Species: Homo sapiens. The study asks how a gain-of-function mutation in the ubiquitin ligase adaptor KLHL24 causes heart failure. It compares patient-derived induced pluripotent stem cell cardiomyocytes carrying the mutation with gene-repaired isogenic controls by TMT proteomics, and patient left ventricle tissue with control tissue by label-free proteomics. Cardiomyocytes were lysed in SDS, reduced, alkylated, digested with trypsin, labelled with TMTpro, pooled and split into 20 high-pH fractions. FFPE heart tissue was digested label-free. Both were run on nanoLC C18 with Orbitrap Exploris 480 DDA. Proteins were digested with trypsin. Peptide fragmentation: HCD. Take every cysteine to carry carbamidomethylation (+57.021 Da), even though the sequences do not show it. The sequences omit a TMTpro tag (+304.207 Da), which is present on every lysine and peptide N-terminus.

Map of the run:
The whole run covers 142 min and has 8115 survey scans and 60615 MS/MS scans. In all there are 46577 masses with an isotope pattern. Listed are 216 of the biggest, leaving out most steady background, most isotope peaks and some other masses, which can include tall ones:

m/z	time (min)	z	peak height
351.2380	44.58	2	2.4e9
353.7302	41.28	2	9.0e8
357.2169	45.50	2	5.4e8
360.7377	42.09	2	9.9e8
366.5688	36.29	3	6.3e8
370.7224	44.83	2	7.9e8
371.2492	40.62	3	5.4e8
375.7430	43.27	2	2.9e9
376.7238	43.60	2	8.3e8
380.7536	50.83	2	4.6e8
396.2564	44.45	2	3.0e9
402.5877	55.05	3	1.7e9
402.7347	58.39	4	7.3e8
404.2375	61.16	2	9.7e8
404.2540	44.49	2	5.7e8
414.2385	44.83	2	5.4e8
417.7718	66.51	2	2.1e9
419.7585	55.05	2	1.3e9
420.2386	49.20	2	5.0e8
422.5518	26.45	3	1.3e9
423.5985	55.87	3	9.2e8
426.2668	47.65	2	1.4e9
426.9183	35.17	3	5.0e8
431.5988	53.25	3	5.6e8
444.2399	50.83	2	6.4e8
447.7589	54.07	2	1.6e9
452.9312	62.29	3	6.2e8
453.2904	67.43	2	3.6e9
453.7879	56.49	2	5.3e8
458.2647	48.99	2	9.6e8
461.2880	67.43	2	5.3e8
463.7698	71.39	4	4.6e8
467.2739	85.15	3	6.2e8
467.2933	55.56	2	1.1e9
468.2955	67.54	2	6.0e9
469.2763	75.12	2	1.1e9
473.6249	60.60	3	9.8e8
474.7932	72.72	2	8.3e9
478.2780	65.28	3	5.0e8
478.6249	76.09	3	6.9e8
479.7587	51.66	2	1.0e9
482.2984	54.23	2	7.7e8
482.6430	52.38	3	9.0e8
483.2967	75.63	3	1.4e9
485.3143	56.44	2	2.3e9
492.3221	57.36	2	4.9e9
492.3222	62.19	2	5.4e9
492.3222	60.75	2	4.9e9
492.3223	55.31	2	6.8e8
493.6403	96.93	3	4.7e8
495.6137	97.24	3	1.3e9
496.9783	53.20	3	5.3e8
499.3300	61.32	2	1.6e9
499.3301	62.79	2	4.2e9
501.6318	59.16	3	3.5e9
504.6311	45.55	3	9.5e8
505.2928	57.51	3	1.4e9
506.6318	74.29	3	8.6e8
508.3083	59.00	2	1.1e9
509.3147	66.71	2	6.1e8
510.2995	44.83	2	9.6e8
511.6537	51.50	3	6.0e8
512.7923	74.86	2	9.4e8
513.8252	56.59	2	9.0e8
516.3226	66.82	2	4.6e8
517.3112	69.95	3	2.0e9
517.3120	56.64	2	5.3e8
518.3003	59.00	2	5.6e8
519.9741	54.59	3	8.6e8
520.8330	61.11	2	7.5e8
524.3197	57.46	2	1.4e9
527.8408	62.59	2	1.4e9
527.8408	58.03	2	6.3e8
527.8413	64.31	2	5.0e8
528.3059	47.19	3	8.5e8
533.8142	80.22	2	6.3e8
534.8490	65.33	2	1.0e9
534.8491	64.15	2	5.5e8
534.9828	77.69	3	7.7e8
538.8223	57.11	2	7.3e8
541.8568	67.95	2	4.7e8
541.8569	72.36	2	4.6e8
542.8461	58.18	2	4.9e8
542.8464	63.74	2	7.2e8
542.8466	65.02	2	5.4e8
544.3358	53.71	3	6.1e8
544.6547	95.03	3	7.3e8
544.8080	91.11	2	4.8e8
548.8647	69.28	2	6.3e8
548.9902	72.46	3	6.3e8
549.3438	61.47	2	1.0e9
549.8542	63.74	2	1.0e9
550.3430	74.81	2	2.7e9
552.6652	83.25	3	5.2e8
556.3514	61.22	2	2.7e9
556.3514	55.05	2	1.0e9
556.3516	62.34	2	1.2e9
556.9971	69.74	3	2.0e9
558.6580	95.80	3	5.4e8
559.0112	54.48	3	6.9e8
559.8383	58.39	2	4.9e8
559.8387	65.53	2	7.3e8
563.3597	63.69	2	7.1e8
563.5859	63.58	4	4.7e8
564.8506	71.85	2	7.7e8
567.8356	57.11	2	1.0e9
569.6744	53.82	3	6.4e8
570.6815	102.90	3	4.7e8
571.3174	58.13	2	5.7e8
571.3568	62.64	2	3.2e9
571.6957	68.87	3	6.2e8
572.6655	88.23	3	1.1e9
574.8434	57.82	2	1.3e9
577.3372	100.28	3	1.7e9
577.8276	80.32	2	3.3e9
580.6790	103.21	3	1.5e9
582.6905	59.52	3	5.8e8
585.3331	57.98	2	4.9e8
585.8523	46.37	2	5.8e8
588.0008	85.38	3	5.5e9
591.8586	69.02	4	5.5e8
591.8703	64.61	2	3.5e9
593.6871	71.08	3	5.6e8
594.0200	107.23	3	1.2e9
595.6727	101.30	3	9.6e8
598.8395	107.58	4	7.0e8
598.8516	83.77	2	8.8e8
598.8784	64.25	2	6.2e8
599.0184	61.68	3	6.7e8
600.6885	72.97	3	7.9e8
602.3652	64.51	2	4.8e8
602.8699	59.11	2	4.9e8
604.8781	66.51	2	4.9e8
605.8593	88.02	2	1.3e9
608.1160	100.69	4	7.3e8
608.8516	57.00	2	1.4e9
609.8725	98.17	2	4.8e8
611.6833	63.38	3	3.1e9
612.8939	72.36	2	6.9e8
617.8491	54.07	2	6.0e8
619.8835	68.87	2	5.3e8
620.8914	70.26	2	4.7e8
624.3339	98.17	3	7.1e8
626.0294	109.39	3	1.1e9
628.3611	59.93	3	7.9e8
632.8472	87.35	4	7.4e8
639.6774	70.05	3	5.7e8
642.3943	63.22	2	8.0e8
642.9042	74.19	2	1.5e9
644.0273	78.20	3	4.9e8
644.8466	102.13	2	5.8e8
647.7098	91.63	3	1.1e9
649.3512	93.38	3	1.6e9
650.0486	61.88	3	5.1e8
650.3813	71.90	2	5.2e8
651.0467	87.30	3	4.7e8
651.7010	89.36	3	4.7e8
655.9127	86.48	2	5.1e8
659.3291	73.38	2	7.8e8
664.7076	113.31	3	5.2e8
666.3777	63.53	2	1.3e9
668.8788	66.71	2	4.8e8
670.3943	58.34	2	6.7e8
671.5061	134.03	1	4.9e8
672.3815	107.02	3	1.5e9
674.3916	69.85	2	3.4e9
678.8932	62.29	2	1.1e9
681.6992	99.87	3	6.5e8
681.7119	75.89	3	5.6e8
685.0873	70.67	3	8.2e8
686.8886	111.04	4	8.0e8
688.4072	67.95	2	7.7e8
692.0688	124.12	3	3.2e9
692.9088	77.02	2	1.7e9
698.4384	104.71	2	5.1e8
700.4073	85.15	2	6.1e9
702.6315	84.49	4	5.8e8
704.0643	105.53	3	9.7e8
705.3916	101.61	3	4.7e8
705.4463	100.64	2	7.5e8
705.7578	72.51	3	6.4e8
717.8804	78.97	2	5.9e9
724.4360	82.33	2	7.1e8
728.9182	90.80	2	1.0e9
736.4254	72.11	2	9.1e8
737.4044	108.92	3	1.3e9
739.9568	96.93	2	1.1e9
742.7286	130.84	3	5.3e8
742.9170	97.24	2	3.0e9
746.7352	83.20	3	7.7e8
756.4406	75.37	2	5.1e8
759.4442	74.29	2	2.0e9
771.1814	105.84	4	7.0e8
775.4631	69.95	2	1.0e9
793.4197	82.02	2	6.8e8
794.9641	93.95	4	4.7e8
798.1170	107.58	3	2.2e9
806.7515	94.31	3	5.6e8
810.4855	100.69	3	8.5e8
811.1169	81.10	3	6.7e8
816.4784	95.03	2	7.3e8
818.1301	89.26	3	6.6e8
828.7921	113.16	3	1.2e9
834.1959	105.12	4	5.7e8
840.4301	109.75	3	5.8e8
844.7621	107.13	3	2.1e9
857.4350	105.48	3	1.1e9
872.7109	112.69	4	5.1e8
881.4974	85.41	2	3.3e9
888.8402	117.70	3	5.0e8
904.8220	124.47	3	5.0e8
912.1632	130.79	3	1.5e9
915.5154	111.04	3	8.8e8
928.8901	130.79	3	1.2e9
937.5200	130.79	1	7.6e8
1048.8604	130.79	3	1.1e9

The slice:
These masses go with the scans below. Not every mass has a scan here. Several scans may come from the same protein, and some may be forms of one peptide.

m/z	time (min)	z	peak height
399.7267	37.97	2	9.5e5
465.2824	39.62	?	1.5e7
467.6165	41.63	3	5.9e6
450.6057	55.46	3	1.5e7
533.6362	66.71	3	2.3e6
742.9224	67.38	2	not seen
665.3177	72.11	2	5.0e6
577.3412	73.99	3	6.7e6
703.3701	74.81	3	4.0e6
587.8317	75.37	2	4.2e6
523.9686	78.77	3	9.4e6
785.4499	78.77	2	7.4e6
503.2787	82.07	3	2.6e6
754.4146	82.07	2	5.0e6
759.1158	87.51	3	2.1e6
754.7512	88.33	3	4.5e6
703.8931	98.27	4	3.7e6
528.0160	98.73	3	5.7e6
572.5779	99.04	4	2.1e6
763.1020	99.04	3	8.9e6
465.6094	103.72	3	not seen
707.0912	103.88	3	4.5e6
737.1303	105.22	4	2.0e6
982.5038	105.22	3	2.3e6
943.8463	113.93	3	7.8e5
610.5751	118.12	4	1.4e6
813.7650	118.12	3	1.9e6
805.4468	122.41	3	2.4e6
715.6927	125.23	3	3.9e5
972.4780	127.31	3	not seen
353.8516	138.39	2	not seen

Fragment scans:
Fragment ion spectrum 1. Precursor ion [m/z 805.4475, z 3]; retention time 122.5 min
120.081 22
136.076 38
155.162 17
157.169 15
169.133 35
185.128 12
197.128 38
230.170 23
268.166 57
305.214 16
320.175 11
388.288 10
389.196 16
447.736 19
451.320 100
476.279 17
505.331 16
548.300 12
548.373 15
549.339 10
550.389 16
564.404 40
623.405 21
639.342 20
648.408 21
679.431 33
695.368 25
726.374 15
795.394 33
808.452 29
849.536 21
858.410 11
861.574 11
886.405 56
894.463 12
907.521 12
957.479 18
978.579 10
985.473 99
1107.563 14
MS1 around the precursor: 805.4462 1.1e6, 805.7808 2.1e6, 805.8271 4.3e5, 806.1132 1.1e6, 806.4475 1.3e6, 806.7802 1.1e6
Putative peptide: NGYSCVPVALAEGLDIK
How sure: confident, 99%
Competing matches: none found
Assignments: Y immonium = 136.076 | int VP-CO = 169.133 | int AL = 185.128 | int VP = 197.128 | int PVA = 268.166 | cleaved tag = 305.214 | y1 = 451.320 | b2 = 476.279 | y2 = 564.404 | b3 = 639.342 | y3 = 679.431 | b4 = 726.374 | y5 = 849.536 | a5 = 858.410 | b5 = 886.405 | a6 = 957.479 | y6 = 978.579 | b6 = 985.473

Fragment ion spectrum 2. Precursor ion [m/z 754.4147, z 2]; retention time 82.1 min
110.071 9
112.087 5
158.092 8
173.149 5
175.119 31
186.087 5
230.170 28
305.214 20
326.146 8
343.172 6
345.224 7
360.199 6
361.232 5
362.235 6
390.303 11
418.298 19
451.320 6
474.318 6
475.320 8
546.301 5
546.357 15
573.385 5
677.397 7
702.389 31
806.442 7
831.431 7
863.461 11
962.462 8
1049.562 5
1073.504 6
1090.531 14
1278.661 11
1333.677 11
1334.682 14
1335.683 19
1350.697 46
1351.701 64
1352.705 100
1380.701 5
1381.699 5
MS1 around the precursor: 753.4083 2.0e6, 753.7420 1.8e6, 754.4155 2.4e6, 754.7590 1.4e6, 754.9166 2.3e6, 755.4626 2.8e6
Putative peptide: LQMEGVSVGQR
How sure: confident, 99%
Competing matches: none found
Assignments: R-NH3 immonium = 112.087 | y1-NH3 = 158.092 | y1 = 175.119 | cleaved tag = 305.214 | y3-NH3 = 343.172 | y3 = 360.199 | a1 = 390.303 | b1 = 418.298 | y5 = 546.301 | b2 = 546.357 | b3 = 677.397 | y7 = 702.389 | b4 = 806.442 | y8 = 831.431 | b5 = 863.461 | b7 = 1049.562 | y10-NH3 = 1073.504 | y10 = 1090.531

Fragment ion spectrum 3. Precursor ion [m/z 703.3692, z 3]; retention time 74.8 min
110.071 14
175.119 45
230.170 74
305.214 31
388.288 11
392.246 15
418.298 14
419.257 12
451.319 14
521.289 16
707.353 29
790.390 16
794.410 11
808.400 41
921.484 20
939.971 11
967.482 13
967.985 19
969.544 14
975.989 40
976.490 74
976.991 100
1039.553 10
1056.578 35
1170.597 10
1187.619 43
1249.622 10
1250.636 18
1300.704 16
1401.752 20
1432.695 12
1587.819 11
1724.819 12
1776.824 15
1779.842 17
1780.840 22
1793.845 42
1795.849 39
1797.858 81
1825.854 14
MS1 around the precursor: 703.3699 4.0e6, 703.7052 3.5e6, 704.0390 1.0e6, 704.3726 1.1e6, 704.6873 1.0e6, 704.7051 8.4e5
Putative peptide: SEGETIMSSSMGKR
How sure: confident, 99%
Competing matches: none found
Assignments: y1 = 175.119 | cleaved tag = 305.214 | b1 = 392.246 | b2 = 521.289 | b4 = 707.353 | b5-H2O = 790.390 | y12++ = 794.410 | b5 = 808.400 | b6 = 921.484 | y6 = 969.544 | y7-NH3 = 1039.553 | y7 = 1056.578 | y8-NH3 = 1170.597 | y8 = 1187.619 | y9 = 1300.704 | y10 = 1401.752 | y12 = 1587.819

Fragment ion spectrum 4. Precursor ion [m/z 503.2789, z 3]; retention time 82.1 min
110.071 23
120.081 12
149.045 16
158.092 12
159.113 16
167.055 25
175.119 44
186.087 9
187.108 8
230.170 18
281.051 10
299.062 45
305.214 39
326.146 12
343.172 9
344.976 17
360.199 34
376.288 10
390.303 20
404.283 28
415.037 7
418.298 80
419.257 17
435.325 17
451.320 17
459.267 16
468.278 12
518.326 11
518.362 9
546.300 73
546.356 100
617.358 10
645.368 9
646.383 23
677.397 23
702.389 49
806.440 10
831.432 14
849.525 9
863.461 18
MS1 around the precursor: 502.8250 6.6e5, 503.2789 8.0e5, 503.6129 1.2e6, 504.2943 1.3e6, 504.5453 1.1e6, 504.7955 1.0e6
The same neutral mass as scan 2, in a different charge state and at about the same time. Shared peaks include scan 2's b3, b4, b5, y1, y3, y5, y7 and y8.
Putative peptide: LQMEGVSVGQR
How sure: confident, 99%
Competing matches: none found
Assignments: y1-NH3 = 158.092 | int VS-CO = 159.113 | y1 = 175.119 | int GQ = 186.087 | int VS = 187.108 | cleaved tag = 305.214 | y3-NH3 = 343.172 | y3 = 360.199 | a1 = 390.303 | b1 = 418.298 | y4 = 459.267 | a2 = 518.362 | y5 = 546.300 | b2 = 546.356 | y6 = 645.368 | b3 = 677.397 | y7 = 702.389 | b4 = 806.440 | y8 = 831.432 | b5 = 863.461

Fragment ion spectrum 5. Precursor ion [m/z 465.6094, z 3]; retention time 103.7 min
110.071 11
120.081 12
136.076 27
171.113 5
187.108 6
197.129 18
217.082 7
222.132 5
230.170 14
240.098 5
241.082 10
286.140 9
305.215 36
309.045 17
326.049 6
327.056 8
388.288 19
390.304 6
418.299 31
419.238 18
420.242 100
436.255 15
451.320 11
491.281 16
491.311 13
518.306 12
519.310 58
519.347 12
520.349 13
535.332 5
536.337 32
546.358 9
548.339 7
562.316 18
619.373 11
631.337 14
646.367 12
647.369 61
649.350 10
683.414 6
Putative peptide: unidentified

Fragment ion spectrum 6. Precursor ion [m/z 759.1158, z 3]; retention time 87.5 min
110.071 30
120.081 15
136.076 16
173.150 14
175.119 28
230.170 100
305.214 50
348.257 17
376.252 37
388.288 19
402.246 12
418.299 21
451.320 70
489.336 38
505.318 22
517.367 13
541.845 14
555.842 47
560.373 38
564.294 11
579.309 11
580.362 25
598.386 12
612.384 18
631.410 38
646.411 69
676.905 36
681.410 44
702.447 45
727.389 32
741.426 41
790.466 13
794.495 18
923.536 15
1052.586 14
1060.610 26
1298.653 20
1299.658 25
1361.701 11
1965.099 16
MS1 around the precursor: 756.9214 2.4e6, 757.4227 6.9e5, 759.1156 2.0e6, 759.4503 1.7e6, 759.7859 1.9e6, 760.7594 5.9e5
Putative peptide: KSGGATIEELTEK
How sure: confident, 99%
Competing matches: none found
Assignments: cleaved tag = 305.214 | y1 = 451.320 | b5++ = 505.318 | b6++ = 555.842 | y2 = 580.362 | b7++ = 612.384 | b8++ = 676.905 | y3 = 681.410 | b9++ = 741.426 | y4 = 794.495 | y5 = 923.536 | y6 = 1052.586

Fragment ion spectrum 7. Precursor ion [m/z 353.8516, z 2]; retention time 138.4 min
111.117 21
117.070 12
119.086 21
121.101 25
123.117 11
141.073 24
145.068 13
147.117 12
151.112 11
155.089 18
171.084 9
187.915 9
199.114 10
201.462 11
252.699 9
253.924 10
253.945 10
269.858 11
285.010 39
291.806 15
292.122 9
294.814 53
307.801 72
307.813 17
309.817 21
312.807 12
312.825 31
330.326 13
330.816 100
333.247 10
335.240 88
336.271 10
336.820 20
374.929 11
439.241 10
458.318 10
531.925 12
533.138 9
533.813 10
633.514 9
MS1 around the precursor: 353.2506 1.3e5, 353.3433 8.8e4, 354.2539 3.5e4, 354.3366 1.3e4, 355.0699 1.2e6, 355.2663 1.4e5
Putative peptide: unknown

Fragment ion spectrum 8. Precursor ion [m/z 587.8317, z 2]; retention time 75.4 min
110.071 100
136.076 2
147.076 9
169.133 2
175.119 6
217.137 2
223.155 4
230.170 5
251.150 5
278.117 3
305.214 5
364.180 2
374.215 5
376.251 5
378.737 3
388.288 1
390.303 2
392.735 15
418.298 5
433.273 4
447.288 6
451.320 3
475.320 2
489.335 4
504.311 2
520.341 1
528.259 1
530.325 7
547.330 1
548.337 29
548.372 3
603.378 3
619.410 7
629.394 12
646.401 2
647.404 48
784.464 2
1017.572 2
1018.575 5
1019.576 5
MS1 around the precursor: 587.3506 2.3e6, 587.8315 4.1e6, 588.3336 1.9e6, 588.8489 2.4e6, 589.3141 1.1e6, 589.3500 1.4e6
Putative peptide: AATVHLMQ
How sure: confident, 99%
Competing matches: none found
Assignments: H immonium = 110.071 | y1 = 147.076 | int HL-CO = 223.155 | int HL = 251.150 | y2 = 278.117 | cleaved tag = 305.214 | b1 = 376.251 | b5++ = 392.735 | b2 = 447.288 | a3 = 520.341 | y4 = 528.259 | b3-H2O = 530.325 | b3 = 548.337 | a4 = 619.410 | b4-H2O = 629.394 | b4 = 647.404 | b5 = 784.464

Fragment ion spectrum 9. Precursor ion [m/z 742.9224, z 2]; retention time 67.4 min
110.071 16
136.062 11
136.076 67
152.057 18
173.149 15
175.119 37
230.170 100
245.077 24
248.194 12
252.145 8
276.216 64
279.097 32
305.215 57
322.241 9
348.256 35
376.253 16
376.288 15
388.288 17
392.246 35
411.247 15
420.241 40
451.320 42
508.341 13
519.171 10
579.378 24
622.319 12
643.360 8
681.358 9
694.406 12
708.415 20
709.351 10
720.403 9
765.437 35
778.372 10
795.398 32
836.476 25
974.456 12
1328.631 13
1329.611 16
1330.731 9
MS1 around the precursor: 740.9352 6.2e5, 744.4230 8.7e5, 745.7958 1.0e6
Putative peptide: AMAAAAQDK
How sure: confident, 99%
Competing matches: none found
Assignments: cleaved tag = 305.215 | a1 = 348.256 | b1 = 376.253 | y1 = 451.320 | y3 = 694.406 | b5 = 720.403 | y4 = 765.437 | y5 = 836.476

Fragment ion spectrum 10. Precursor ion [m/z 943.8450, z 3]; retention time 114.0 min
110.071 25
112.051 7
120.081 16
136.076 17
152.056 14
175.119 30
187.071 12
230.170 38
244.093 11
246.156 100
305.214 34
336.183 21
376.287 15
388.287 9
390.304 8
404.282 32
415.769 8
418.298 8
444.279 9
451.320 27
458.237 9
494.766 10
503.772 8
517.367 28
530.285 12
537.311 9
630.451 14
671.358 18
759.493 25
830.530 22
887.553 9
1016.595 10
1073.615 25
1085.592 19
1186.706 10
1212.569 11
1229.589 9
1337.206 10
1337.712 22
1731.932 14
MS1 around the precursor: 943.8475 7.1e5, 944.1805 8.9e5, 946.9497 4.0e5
Putative peptide: VLLEAGEGLVTITPTTGSDGRPDAR
How sure: confident, 99%
Competing matches: none found
Assignments: y1 = 175.119 | int GE = 187.071 | int GEG = 244.093 | y2 = 246.156 | cleaved tag = 305.214 | y6++ = 336.183 | a1 = 376.287 | b1 = 404.282 | y4 = 458.237 | b2 = 517.367 | b3 = 630.451 | y6 = 671.358 | b4 = 759.493 | b5 = 830.530 | b6 = 887.553 | b7 = 1016.595 | b8 = 1073.615 | b9 = 1186.706 | y12-NH3 = 1212.569 | y12 = 1229.589

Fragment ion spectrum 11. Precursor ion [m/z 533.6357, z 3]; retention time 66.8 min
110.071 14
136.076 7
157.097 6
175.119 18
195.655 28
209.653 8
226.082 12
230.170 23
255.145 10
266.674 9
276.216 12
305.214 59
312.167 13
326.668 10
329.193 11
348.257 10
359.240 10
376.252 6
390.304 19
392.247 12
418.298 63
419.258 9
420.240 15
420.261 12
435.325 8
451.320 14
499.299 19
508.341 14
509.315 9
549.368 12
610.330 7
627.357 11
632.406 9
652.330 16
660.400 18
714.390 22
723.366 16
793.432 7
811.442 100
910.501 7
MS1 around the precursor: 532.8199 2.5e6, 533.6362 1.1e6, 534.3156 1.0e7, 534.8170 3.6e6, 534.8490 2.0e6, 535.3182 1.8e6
Putative peptide: LNQQPSQGLGPR
How sure: confident, 99%
Competing matches: none found
Assignments: y1 = 175.119 | y2-NH3 = 255.145 | cleaved tag = 305.214 | y3-NH3 = 312.167 | y3 = 329.193 | a1 = 390.304 | b1 = 418.298 | y5 = 499.299 | y6-NH3 = 610.330 | y6 = 627.357 | a3 = 632.406 | b3 = 660.400 | y7 = 714.390 | y8-H2O = 793.432 | y8 = 811.442

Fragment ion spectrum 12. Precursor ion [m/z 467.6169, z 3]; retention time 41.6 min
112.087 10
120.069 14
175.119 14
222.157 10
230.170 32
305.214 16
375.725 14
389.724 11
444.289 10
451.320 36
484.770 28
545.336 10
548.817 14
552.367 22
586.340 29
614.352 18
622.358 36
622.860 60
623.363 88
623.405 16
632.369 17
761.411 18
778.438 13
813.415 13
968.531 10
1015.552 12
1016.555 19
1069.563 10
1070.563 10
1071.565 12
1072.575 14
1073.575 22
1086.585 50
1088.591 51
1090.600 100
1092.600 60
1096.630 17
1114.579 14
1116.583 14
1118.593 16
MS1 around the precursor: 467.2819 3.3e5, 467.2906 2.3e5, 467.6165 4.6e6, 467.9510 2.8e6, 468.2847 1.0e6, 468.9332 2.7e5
Putative peptide: RTSEATK
How sure: probable, 90%
Competing matches: none found
Assignments: R-NH3 immonium = 112.087 | cleaved tag = 305.214 | b4++ = 389.724 | y1 = 451.320 | b2-NH3 = 545.336 | y2 = 552.367 | y3 = 623.405 | b3-NH3 = 632.369 | b4-NH3 = 761.411 | b4 = 778.438

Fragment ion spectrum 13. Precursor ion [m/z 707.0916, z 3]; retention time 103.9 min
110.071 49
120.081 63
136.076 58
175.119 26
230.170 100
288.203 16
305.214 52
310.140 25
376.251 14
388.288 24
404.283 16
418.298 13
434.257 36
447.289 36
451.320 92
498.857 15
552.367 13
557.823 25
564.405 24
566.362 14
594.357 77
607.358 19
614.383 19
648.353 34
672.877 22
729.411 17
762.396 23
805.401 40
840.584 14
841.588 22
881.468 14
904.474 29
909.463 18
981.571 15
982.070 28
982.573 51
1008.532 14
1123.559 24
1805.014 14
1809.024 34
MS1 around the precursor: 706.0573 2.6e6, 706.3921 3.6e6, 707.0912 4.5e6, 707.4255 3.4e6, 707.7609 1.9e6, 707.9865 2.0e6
Putative peptide: EVDNFVDKLK
How sure: confident, 99%
Competing matches: none found
Assignments: F immonium = 120.081 | cleaved tag = 305.214 | b1 = 434.257 | y1 = 451.320 | y3++ = 498.857 | y2 = 564.405 | b3 = 648.353 | b4 = 762.396 | a5 = 881.468 | b5 = 909.463 | b6 = 1008.532 | b7 = 1123.559

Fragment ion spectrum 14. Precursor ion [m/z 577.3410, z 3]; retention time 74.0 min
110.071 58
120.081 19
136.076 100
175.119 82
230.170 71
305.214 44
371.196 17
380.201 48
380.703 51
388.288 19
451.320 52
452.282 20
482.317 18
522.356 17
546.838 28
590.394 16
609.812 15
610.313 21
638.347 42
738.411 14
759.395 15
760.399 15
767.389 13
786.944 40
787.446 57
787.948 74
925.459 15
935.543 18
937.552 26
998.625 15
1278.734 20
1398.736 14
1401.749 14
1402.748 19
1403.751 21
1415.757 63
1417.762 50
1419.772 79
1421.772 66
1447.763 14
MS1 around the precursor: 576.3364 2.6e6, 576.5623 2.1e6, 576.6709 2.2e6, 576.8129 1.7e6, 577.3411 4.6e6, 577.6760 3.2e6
Putative peptide: FADEGTVVKR
How sure: confident, 99%
Competing matches: none found
Assignments: F immonium = 120.081 | y1 = 175.119 | cleaved tag = 305.214 | b1 = 452.282 | y6++ = 482.317 | y7++ = 546.838 | y2-NH3 = 590.394 | b3 = 638.347 | b4 = 767.389 | b6 = 925.459 | y9 = 1278.734

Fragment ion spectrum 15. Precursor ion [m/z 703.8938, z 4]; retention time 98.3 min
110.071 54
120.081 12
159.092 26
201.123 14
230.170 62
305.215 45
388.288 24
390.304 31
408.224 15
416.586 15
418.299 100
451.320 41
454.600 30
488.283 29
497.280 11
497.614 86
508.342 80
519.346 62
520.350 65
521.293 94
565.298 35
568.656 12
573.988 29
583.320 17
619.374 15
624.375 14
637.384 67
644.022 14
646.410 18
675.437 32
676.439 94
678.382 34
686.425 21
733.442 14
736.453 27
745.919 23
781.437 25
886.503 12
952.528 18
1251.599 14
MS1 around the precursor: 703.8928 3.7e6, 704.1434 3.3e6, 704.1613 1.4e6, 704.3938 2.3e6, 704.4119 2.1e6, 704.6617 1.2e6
Putative peptide: MEIHKNEAWLSEVEGK
How sure: confident, 99%
Competing matches: none found
Assignments: H immonium = 110.071 | W immonium = 159.092 | int LS = 201.123 | cleaved tag = 305.215 | b4++ = 408.224 | b5+++ = 416.586 | y1 = 451.320 | b6+++ = 454.600 | b7+++ = 497.614 | y2 = 508.342 | b8+++ = 521.293 | b2 = 565.298 | b9+++ = 583.320 | y3-H2O = 619.374 | b5++ = 624.375 | y3 = 637.384 | b3 = 678.382 | y4 = 736.453 | b7++ = 745.919 | b8++ = 781.437 | y6 = 952.528

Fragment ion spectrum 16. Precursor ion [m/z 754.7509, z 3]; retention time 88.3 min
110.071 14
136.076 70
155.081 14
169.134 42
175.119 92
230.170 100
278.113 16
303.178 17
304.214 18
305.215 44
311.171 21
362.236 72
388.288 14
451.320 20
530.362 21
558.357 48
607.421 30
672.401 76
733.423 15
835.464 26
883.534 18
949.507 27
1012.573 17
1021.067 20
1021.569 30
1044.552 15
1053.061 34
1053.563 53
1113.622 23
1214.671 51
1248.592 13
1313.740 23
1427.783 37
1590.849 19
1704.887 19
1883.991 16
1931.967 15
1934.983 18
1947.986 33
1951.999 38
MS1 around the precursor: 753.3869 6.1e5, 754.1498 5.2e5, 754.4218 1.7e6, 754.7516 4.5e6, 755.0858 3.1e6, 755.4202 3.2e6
Putative peptide: GPVNYNVTTEFEKR
How sure: confident, 99%
Competing matches: none found
Assignments: Y immonium = 136.076 | y1 = 175.119 | int NY = 278.113 | y2++ = 304.214 | cleaved tag = 305.215 | int PVN = 311.171 | b1 = 362.236 | a3 = 530.362 | b3 = 558.357 | y2 = 607.421 | b4 = 672.401 | b5 = 835.464 | y4 = 883.534 | b6 = 949.507 | y5 = 1012.573 | y6 = 1113.622 | y7 = 1214.671 | y8 = 1313.740 | y9 = 1427.783 | y10 = 1590.849 | y11 = 1704.887 | y13-NH3 = 1883.991

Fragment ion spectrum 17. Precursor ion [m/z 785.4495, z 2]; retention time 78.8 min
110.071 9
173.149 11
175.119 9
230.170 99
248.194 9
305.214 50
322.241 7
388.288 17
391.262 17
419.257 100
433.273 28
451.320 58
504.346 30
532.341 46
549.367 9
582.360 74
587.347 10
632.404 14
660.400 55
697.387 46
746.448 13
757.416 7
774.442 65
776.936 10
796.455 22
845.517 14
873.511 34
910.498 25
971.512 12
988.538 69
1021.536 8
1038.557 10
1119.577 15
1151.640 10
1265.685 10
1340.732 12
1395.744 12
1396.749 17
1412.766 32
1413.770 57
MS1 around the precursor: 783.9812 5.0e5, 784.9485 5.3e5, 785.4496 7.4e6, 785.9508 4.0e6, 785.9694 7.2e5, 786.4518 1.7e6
Putative peptide: NLQNVDMK
How sure: confident, 99%
Competing matches: none found
Assignments: cleaved tag = 305.214 | a1 = 391.262 | b1 = 419.257 | y1 = 451.320 | a2 = 504.346 | b2 = 532.341 | y2 = 582.360 | a3 = 632.404 | b3 = 660.400 | y3 = 697.387 | a4 = 746.448 | b4-NH3 = 757.416 | b4 = 774.442 | p-NH3++ = 776.936 | y4 = 796.455 | a5 = 845.517 | b5 = 873.511 | y5 = 910.498 | b6-NH3 = 971.512 | b6 = 988.538 | y6-NH3 = 1021.536 | y6 = 1038.557 | b7 = 1119.577 | y7 = 1151.640

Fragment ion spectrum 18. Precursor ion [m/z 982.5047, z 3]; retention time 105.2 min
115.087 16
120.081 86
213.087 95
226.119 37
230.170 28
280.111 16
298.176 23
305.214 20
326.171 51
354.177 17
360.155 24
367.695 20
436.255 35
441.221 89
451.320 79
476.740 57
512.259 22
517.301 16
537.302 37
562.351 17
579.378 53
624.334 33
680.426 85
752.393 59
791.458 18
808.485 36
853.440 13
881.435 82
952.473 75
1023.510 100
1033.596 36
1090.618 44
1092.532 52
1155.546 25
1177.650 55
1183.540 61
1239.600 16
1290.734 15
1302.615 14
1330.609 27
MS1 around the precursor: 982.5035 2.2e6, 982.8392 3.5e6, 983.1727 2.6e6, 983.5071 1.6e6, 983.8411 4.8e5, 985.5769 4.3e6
Putative peptide: MTSQEAACFPDIISGPQQTQK
How sure: confident, 99%
Competing matches: none found
Assignments: F immonium = 120.081 | int PD = 213.087 | int PQ = 226.119 | cleaved tag = 305.214 | int PDI = 326.171 | int PQQ = 354.177 | int FPD = 360.155 | b1 = 436.255 | y1 = 451.320 | y6++ = 517.301 | b2 = 537.302 | y2-NH3 = 562.351 | y2 = 579.378 | b3 = 624.334 | y3 = 680.426 | b4 = 752.393 | y4-NH3 = 791.458 | y4 = 808.485 | a5 = 853.440 | b5 = 881.435 | b6 = 952.473 | b7 = 1023.510 | y6 = 1033.596 | y7 = 1090.618 | a8 = 1155.546 | y8 = 1177.650 | b8 = 1183.540 | y9 = 1290.734 | a9 = 1302.615 | b9 = 1330.609

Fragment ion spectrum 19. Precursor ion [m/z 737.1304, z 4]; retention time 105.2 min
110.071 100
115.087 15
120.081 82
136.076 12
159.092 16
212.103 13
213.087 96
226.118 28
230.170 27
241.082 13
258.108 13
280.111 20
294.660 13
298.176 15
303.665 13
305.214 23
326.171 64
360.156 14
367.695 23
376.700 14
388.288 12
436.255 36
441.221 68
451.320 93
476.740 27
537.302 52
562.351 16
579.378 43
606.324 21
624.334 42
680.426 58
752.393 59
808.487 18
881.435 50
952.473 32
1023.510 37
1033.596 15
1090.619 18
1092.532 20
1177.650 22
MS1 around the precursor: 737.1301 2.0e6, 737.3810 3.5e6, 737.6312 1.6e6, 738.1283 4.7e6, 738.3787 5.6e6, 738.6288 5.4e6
The same neutral mass as scan 18, in a different charge state and at about the same time. Recurring here: scan 18's b7, y1, y2, y3, y4, y6, y7 and y8.
Putative peptide: MTSQEAACFPDIISGPQQTQK
How sure: confident, 99%
Competing matches: none found
Assignments: F immonium = 120.081 | int PD = 213.087 | int PQ = 226.118 | int QE = 258.108 | cleaved tag = 305.214 | int PDI = 326.171 | int FPD = 360.156 | b1 = 436.255 | y1 = 451.320 | b2 = 537.302 | y2-NH3 = 562.351 | y2 = 579.378 | b3-H2O = 606.324 | b3 = 624.334 | y3 = 680.426 | b4 = 752.393 | y4 = 808.487 | b5 = 881.435 | b6 = 952.473 | b7 = 1023.510 | y6 = 1033.596 | y7 = 1090.619 | y8 = 1177.650

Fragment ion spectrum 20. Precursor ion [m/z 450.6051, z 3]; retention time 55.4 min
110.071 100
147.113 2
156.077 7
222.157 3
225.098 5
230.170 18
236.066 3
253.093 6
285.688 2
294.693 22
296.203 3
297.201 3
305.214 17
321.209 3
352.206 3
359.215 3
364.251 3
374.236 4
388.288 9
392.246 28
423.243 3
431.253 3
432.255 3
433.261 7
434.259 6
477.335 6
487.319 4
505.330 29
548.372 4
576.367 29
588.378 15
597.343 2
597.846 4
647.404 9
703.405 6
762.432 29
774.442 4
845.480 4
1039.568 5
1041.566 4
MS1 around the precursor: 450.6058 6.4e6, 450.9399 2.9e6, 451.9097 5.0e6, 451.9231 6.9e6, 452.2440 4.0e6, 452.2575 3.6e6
Putative peptide: SIAADHK
How sure: confident, 99%
Competing matches: none found
Assignments: H immonium = 110.071 | int DH-CO = 225.098 | int DH = 253.093 | y2++ = 294.693 | cleaved tag = 305.214 | y3++ = 352.206 | a1 = 364.251 | b1 = 392.246 | y5++ = 423.243 | a2 = 477.335 | b2-H2O = 487.319 | b2 = 505.330 | a3 = 548.372 | b3 = 576.367 | y2 = 588.378 | b4 = 647.404 | y3 = 703.405 | b5 = 762.432 | y4 = 774.442 | y5 = 845.480

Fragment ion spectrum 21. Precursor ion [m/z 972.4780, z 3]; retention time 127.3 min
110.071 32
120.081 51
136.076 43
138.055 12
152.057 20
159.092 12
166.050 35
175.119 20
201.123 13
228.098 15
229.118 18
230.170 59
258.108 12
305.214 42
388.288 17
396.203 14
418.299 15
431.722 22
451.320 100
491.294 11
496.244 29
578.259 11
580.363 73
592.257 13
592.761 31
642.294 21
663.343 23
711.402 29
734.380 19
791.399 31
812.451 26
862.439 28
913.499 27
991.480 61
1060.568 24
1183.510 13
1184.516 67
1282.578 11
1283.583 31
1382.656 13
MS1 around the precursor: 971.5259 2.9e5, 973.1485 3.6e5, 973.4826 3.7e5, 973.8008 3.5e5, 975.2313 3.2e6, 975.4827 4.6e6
Putative peptide: no reliable match

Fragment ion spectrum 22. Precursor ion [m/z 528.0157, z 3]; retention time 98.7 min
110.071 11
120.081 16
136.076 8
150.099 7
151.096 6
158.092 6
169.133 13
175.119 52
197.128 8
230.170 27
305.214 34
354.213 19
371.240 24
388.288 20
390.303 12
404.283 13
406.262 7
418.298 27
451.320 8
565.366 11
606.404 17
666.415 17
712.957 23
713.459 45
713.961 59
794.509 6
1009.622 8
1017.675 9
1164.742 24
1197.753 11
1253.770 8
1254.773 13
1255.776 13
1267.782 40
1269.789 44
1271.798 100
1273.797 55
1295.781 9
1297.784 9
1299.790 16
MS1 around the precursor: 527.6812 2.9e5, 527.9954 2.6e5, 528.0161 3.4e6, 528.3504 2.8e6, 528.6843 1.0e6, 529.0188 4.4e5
Putative peptide: IFTLKPVR
How sure: confident, 99%
Competing matches: none found
Assignments: F immonium = 120.081 | y1-NH3 = 158.092 | y1 = 175.119 | cleaved tag = 305.214 | y3-NH3 = 354.213 | y3 = 371.240 | a1 = 390.303 | b1 = 418.298 | b2 = 565.366 | b5++ = 606.404 | b3 = 666.415 | int FTLK = 794.509 | y6 = 1017.675 | y7 = 1164.742

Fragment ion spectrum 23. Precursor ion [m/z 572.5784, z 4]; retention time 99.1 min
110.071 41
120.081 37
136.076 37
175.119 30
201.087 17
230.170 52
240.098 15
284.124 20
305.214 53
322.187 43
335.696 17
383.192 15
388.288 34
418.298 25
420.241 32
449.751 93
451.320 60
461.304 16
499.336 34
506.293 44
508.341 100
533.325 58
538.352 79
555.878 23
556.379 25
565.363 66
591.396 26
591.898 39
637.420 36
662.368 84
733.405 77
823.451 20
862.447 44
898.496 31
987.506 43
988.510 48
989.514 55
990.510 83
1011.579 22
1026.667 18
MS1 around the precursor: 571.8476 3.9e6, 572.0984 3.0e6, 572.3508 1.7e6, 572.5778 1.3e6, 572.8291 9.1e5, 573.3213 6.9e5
Putative peptide: DIHLDLPSNNNLVSK
How sure: confident, 99%
Competing matches: none found
Assignments: H immonium = 110.071 | cleaved tag = 305.214 | b3++ = 335.696 | b1 = 420.241 | b5++ = 449.751 | y1 = 451.320 | b6++ = 506.293 | b2 = 533.325 | y2 = 538.352 | y3 = 637.420 | b5 = 898.496 | b6 = 1011.579
Probable second peptide in the scan: LDEAEQLALKGGK (4+, m/z 571.85): y2 = 508.341 | y3 = 565.363 | b3 = 662.368 | b4 = 733.405 | b5 = 862.447 | b6 = 990.510

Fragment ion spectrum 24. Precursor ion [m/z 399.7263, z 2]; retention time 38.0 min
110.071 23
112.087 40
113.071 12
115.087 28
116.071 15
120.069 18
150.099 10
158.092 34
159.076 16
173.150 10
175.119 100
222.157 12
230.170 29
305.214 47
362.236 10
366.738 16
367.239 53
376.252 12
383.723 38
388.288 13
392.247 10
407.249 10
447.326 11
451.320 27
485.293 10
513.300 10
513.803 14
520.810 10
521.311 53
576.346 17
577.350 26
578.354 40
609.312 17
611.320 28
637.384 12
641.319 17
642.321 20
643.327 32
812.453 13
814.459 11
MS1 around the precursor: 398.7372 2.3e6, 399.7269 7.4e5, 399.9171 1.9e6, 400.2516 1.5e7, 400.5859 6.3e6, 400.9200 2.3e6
Putative peptide: no peptide assigned

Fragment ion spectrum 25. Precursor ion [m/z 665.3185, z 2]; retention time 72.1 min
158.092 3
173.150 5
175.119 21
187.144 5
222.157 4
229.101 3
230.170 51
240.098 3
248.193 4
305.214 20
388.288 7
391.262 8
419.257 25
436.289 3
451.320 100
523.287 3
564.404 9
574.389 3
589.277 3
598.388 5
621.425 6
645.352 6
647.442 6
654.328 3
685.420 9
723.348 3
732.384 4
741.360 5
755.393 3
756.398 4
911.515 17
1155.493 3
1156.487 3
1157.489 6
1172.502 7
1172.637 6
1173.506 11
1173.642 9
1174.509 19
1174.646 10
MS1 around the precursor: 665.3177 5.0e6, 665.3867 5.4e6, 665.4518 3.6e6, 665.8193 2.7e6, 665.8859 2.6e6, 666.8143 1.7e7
Putative peptide: SMMSPMADR
How sure: probable, 90%
Competing matches: none found
Assignments: y1-NH3 = 158.092 | y1 = 175.119 | cleaved tag = 305.214 | b2 = 523.287 | y5 = 589.277 | b3 = 654.328 | b4-H2O = 723.348 | b4 = 741.360

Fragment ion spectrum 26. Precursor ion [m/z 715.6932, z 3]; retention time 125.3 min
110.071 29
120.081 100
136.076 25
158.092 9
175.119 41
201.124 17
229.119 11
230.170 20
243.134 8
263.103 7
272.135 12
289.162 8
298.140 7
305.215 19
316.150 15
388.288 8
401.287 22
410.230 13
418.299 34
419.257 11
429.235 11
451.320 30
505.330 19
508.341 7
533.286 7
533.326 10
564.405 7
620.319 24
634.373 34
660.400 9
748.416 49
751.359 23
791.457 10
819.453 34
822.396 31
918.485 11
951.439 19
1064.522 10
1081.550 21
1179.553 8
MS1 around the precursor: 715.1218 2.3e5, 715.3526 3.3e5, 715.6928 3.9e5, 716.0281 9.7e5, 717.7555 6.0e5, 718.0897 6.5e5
Putative peptide: LSENAFDLEAMSMLNR
How sure: confident, 99%
Competing matches: none found
Assignments: F immonium = 120.081 | y1-NH3 = 158.092 | y1 = 175.119 | int DL-CO = 201.124 | int DL = 229.119 | int LE = 243.134 | int FD = 263.103 | y2-NH3 = 272.135 | y2 = 289.162 | cleaved tag = 305.215 | b1 = 418.299 | b2 = 505.330 | y4 = 533.286 | y5 = 620.319 | b3 = 634.373 | b4 = 748.416 | y6 = 751.359 | a5 = 791.457 | b5 = 819.453 | y7 = 822.396 | y8 = 951.439 | y9 = 1064.522 | b7 = 1081.550 | y10 = 1179.553

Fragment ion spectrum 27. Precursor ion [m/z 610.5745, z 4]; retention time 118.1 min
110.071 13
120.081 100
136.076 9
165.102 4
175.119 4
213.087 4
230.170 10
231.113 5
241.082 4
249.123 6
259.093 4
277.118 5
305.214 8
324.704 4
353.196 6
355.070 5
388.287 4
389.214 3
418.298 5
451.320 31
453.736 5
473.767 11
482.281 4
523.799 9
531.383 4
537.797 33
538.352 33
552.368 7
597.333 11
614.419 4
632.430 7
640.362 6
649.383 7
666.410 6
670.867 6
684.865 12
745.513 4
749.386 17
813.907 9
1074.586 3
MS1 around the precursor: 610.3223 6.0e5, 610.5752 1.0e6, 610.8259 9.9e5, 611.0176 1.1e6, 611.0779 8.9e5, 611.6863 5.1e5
Putative peptide: REDIQQFFEEFQSK
How sure: confident, 99%
Competing matches: none found
Assignments: F immonium = 120.081 | int EE-H2O = 241.082 | int FE-CO = 249.123 | int EE = 259.093 | int FE = 277.118 | cleaved tag = 305.214 | y3-H2O++ = 324.704 | b3++ = 353.196 | y1 = 451.320 | b5++ = 473.767 | b6++ = 537.797 | y2 = 538.352 | y3-NH3 = 649.383 | y3 = 666.410 | b8++ = 684.865 | b9++ = 749.386 | b10++ = 813.907 | b6 = 1074.586

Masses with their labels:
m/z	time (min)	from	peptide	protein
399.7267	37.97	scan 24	unknown	-
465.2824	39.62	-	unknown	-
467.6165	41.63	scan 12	RTSEATK	ARCN1
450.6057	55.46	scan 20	SIAADHK	SEH1L
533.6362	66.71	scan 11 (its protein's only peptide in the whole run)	LNQQPSQGLGPR	GNL1 (rests on one peptide)
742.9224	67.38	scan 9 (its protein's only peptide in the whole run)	AMAAAAQDK	VASN (rests on one peptide)
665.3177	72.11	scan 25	SMMSPMADR	SON
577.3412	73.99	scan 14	FADEGTVVKR	UBR7
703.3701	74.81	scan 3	SEGETIMSSSMGKR	ARCN1
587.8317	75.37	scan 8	AATVHLMQ	TTC38
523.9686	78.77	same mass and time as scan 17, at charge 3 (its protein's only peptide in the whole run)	NLQNVDMK	CD44 (rests on one peptide)
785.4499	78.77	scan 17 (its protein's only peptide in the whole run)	NLQNVDMK	CD44 (rests on one peptide)
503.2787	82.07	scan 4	LQMEGVSVGQR	TTC38
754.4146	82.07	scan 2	LQMEGVSVGQR	TTC38
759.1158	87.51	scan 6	KSGGATIEELTEK	SON
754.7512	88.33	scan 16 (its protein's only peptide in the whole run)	GPVNYNVTTEFEKR	GPALPP1 (rests on one peptide)
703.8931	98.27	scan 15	MEIHKNEAWLSEVEGK	FNBP1L
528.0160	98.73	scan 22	IFTLKPVR	SEH1L
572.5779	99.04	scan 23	DIHLDLPSNNNLVSK	SON
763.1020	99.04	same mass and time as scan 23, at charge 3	DIHLDLPSNNNLVSK	SON
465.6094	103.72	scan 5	unknown	-
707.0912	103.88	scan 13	EVDNFVDKLK	ARCN1
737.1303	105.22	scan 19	MTSQEAACFPDIISGPQQTQK	KDM1A
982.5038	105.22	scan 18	MTSQEAACFPDIISGPQQTQK	KDM1A
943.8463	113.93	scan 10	VLLEAGEGLVTITPTTGSDGRPDAR	DPP3
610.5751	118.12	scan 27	REDIQQFFEEFQSK	UBR7
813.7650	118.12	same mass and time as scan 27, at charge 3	REDIQQFFEEFQSK	UBR7
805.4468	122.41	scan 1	NGYSCVPVALAEGLDIK	KDM1A
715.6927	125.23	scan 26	LSENAFDLEAMSMLNR	SON
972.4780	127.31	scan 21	unknown	-
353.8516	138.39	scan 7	unknown	-

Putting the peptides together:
- Scans 1, 18 and 19: 2 peptides of Lysine-specific histone demethylase 1A (KDM1A, O60341). These scans cover residues 188-208 and 569-585 of its 852 residues.
- Scans 2, 4 and 8: 2 peptides of Tetratricopeptide repeat protein 38 (TTC38, Q5R3I4). These scans cover residues 302-312 and 462-469 of its 469 residues.
- Scans 3, 12 and 13: 3 peptides of Coatomer subunit delta (ARCN1, P48444). These scans cover residues 234-263 of its 511 residues.
- Scans 6, 23, 25 and 26: 4 peptides of Protein SON (SON, P18583). These scans cover residues 1073-1081, 1663-1677, 2096-2108 and 2237-2252 of its 2426 residues.
- Scans 14 and 27: 2 peptides of Putative E3 ubiquitin-protein ligase UBR7 (UBR7, Q8N806). These scans cover residues 390-412 of its 425 residues.
- Scans 20 and 22: 2 peptides of Nucleoporin SEH1 (SEH1L, Q96EE3). These scans cover residues 6-12 and 247-254 of its 360 residues.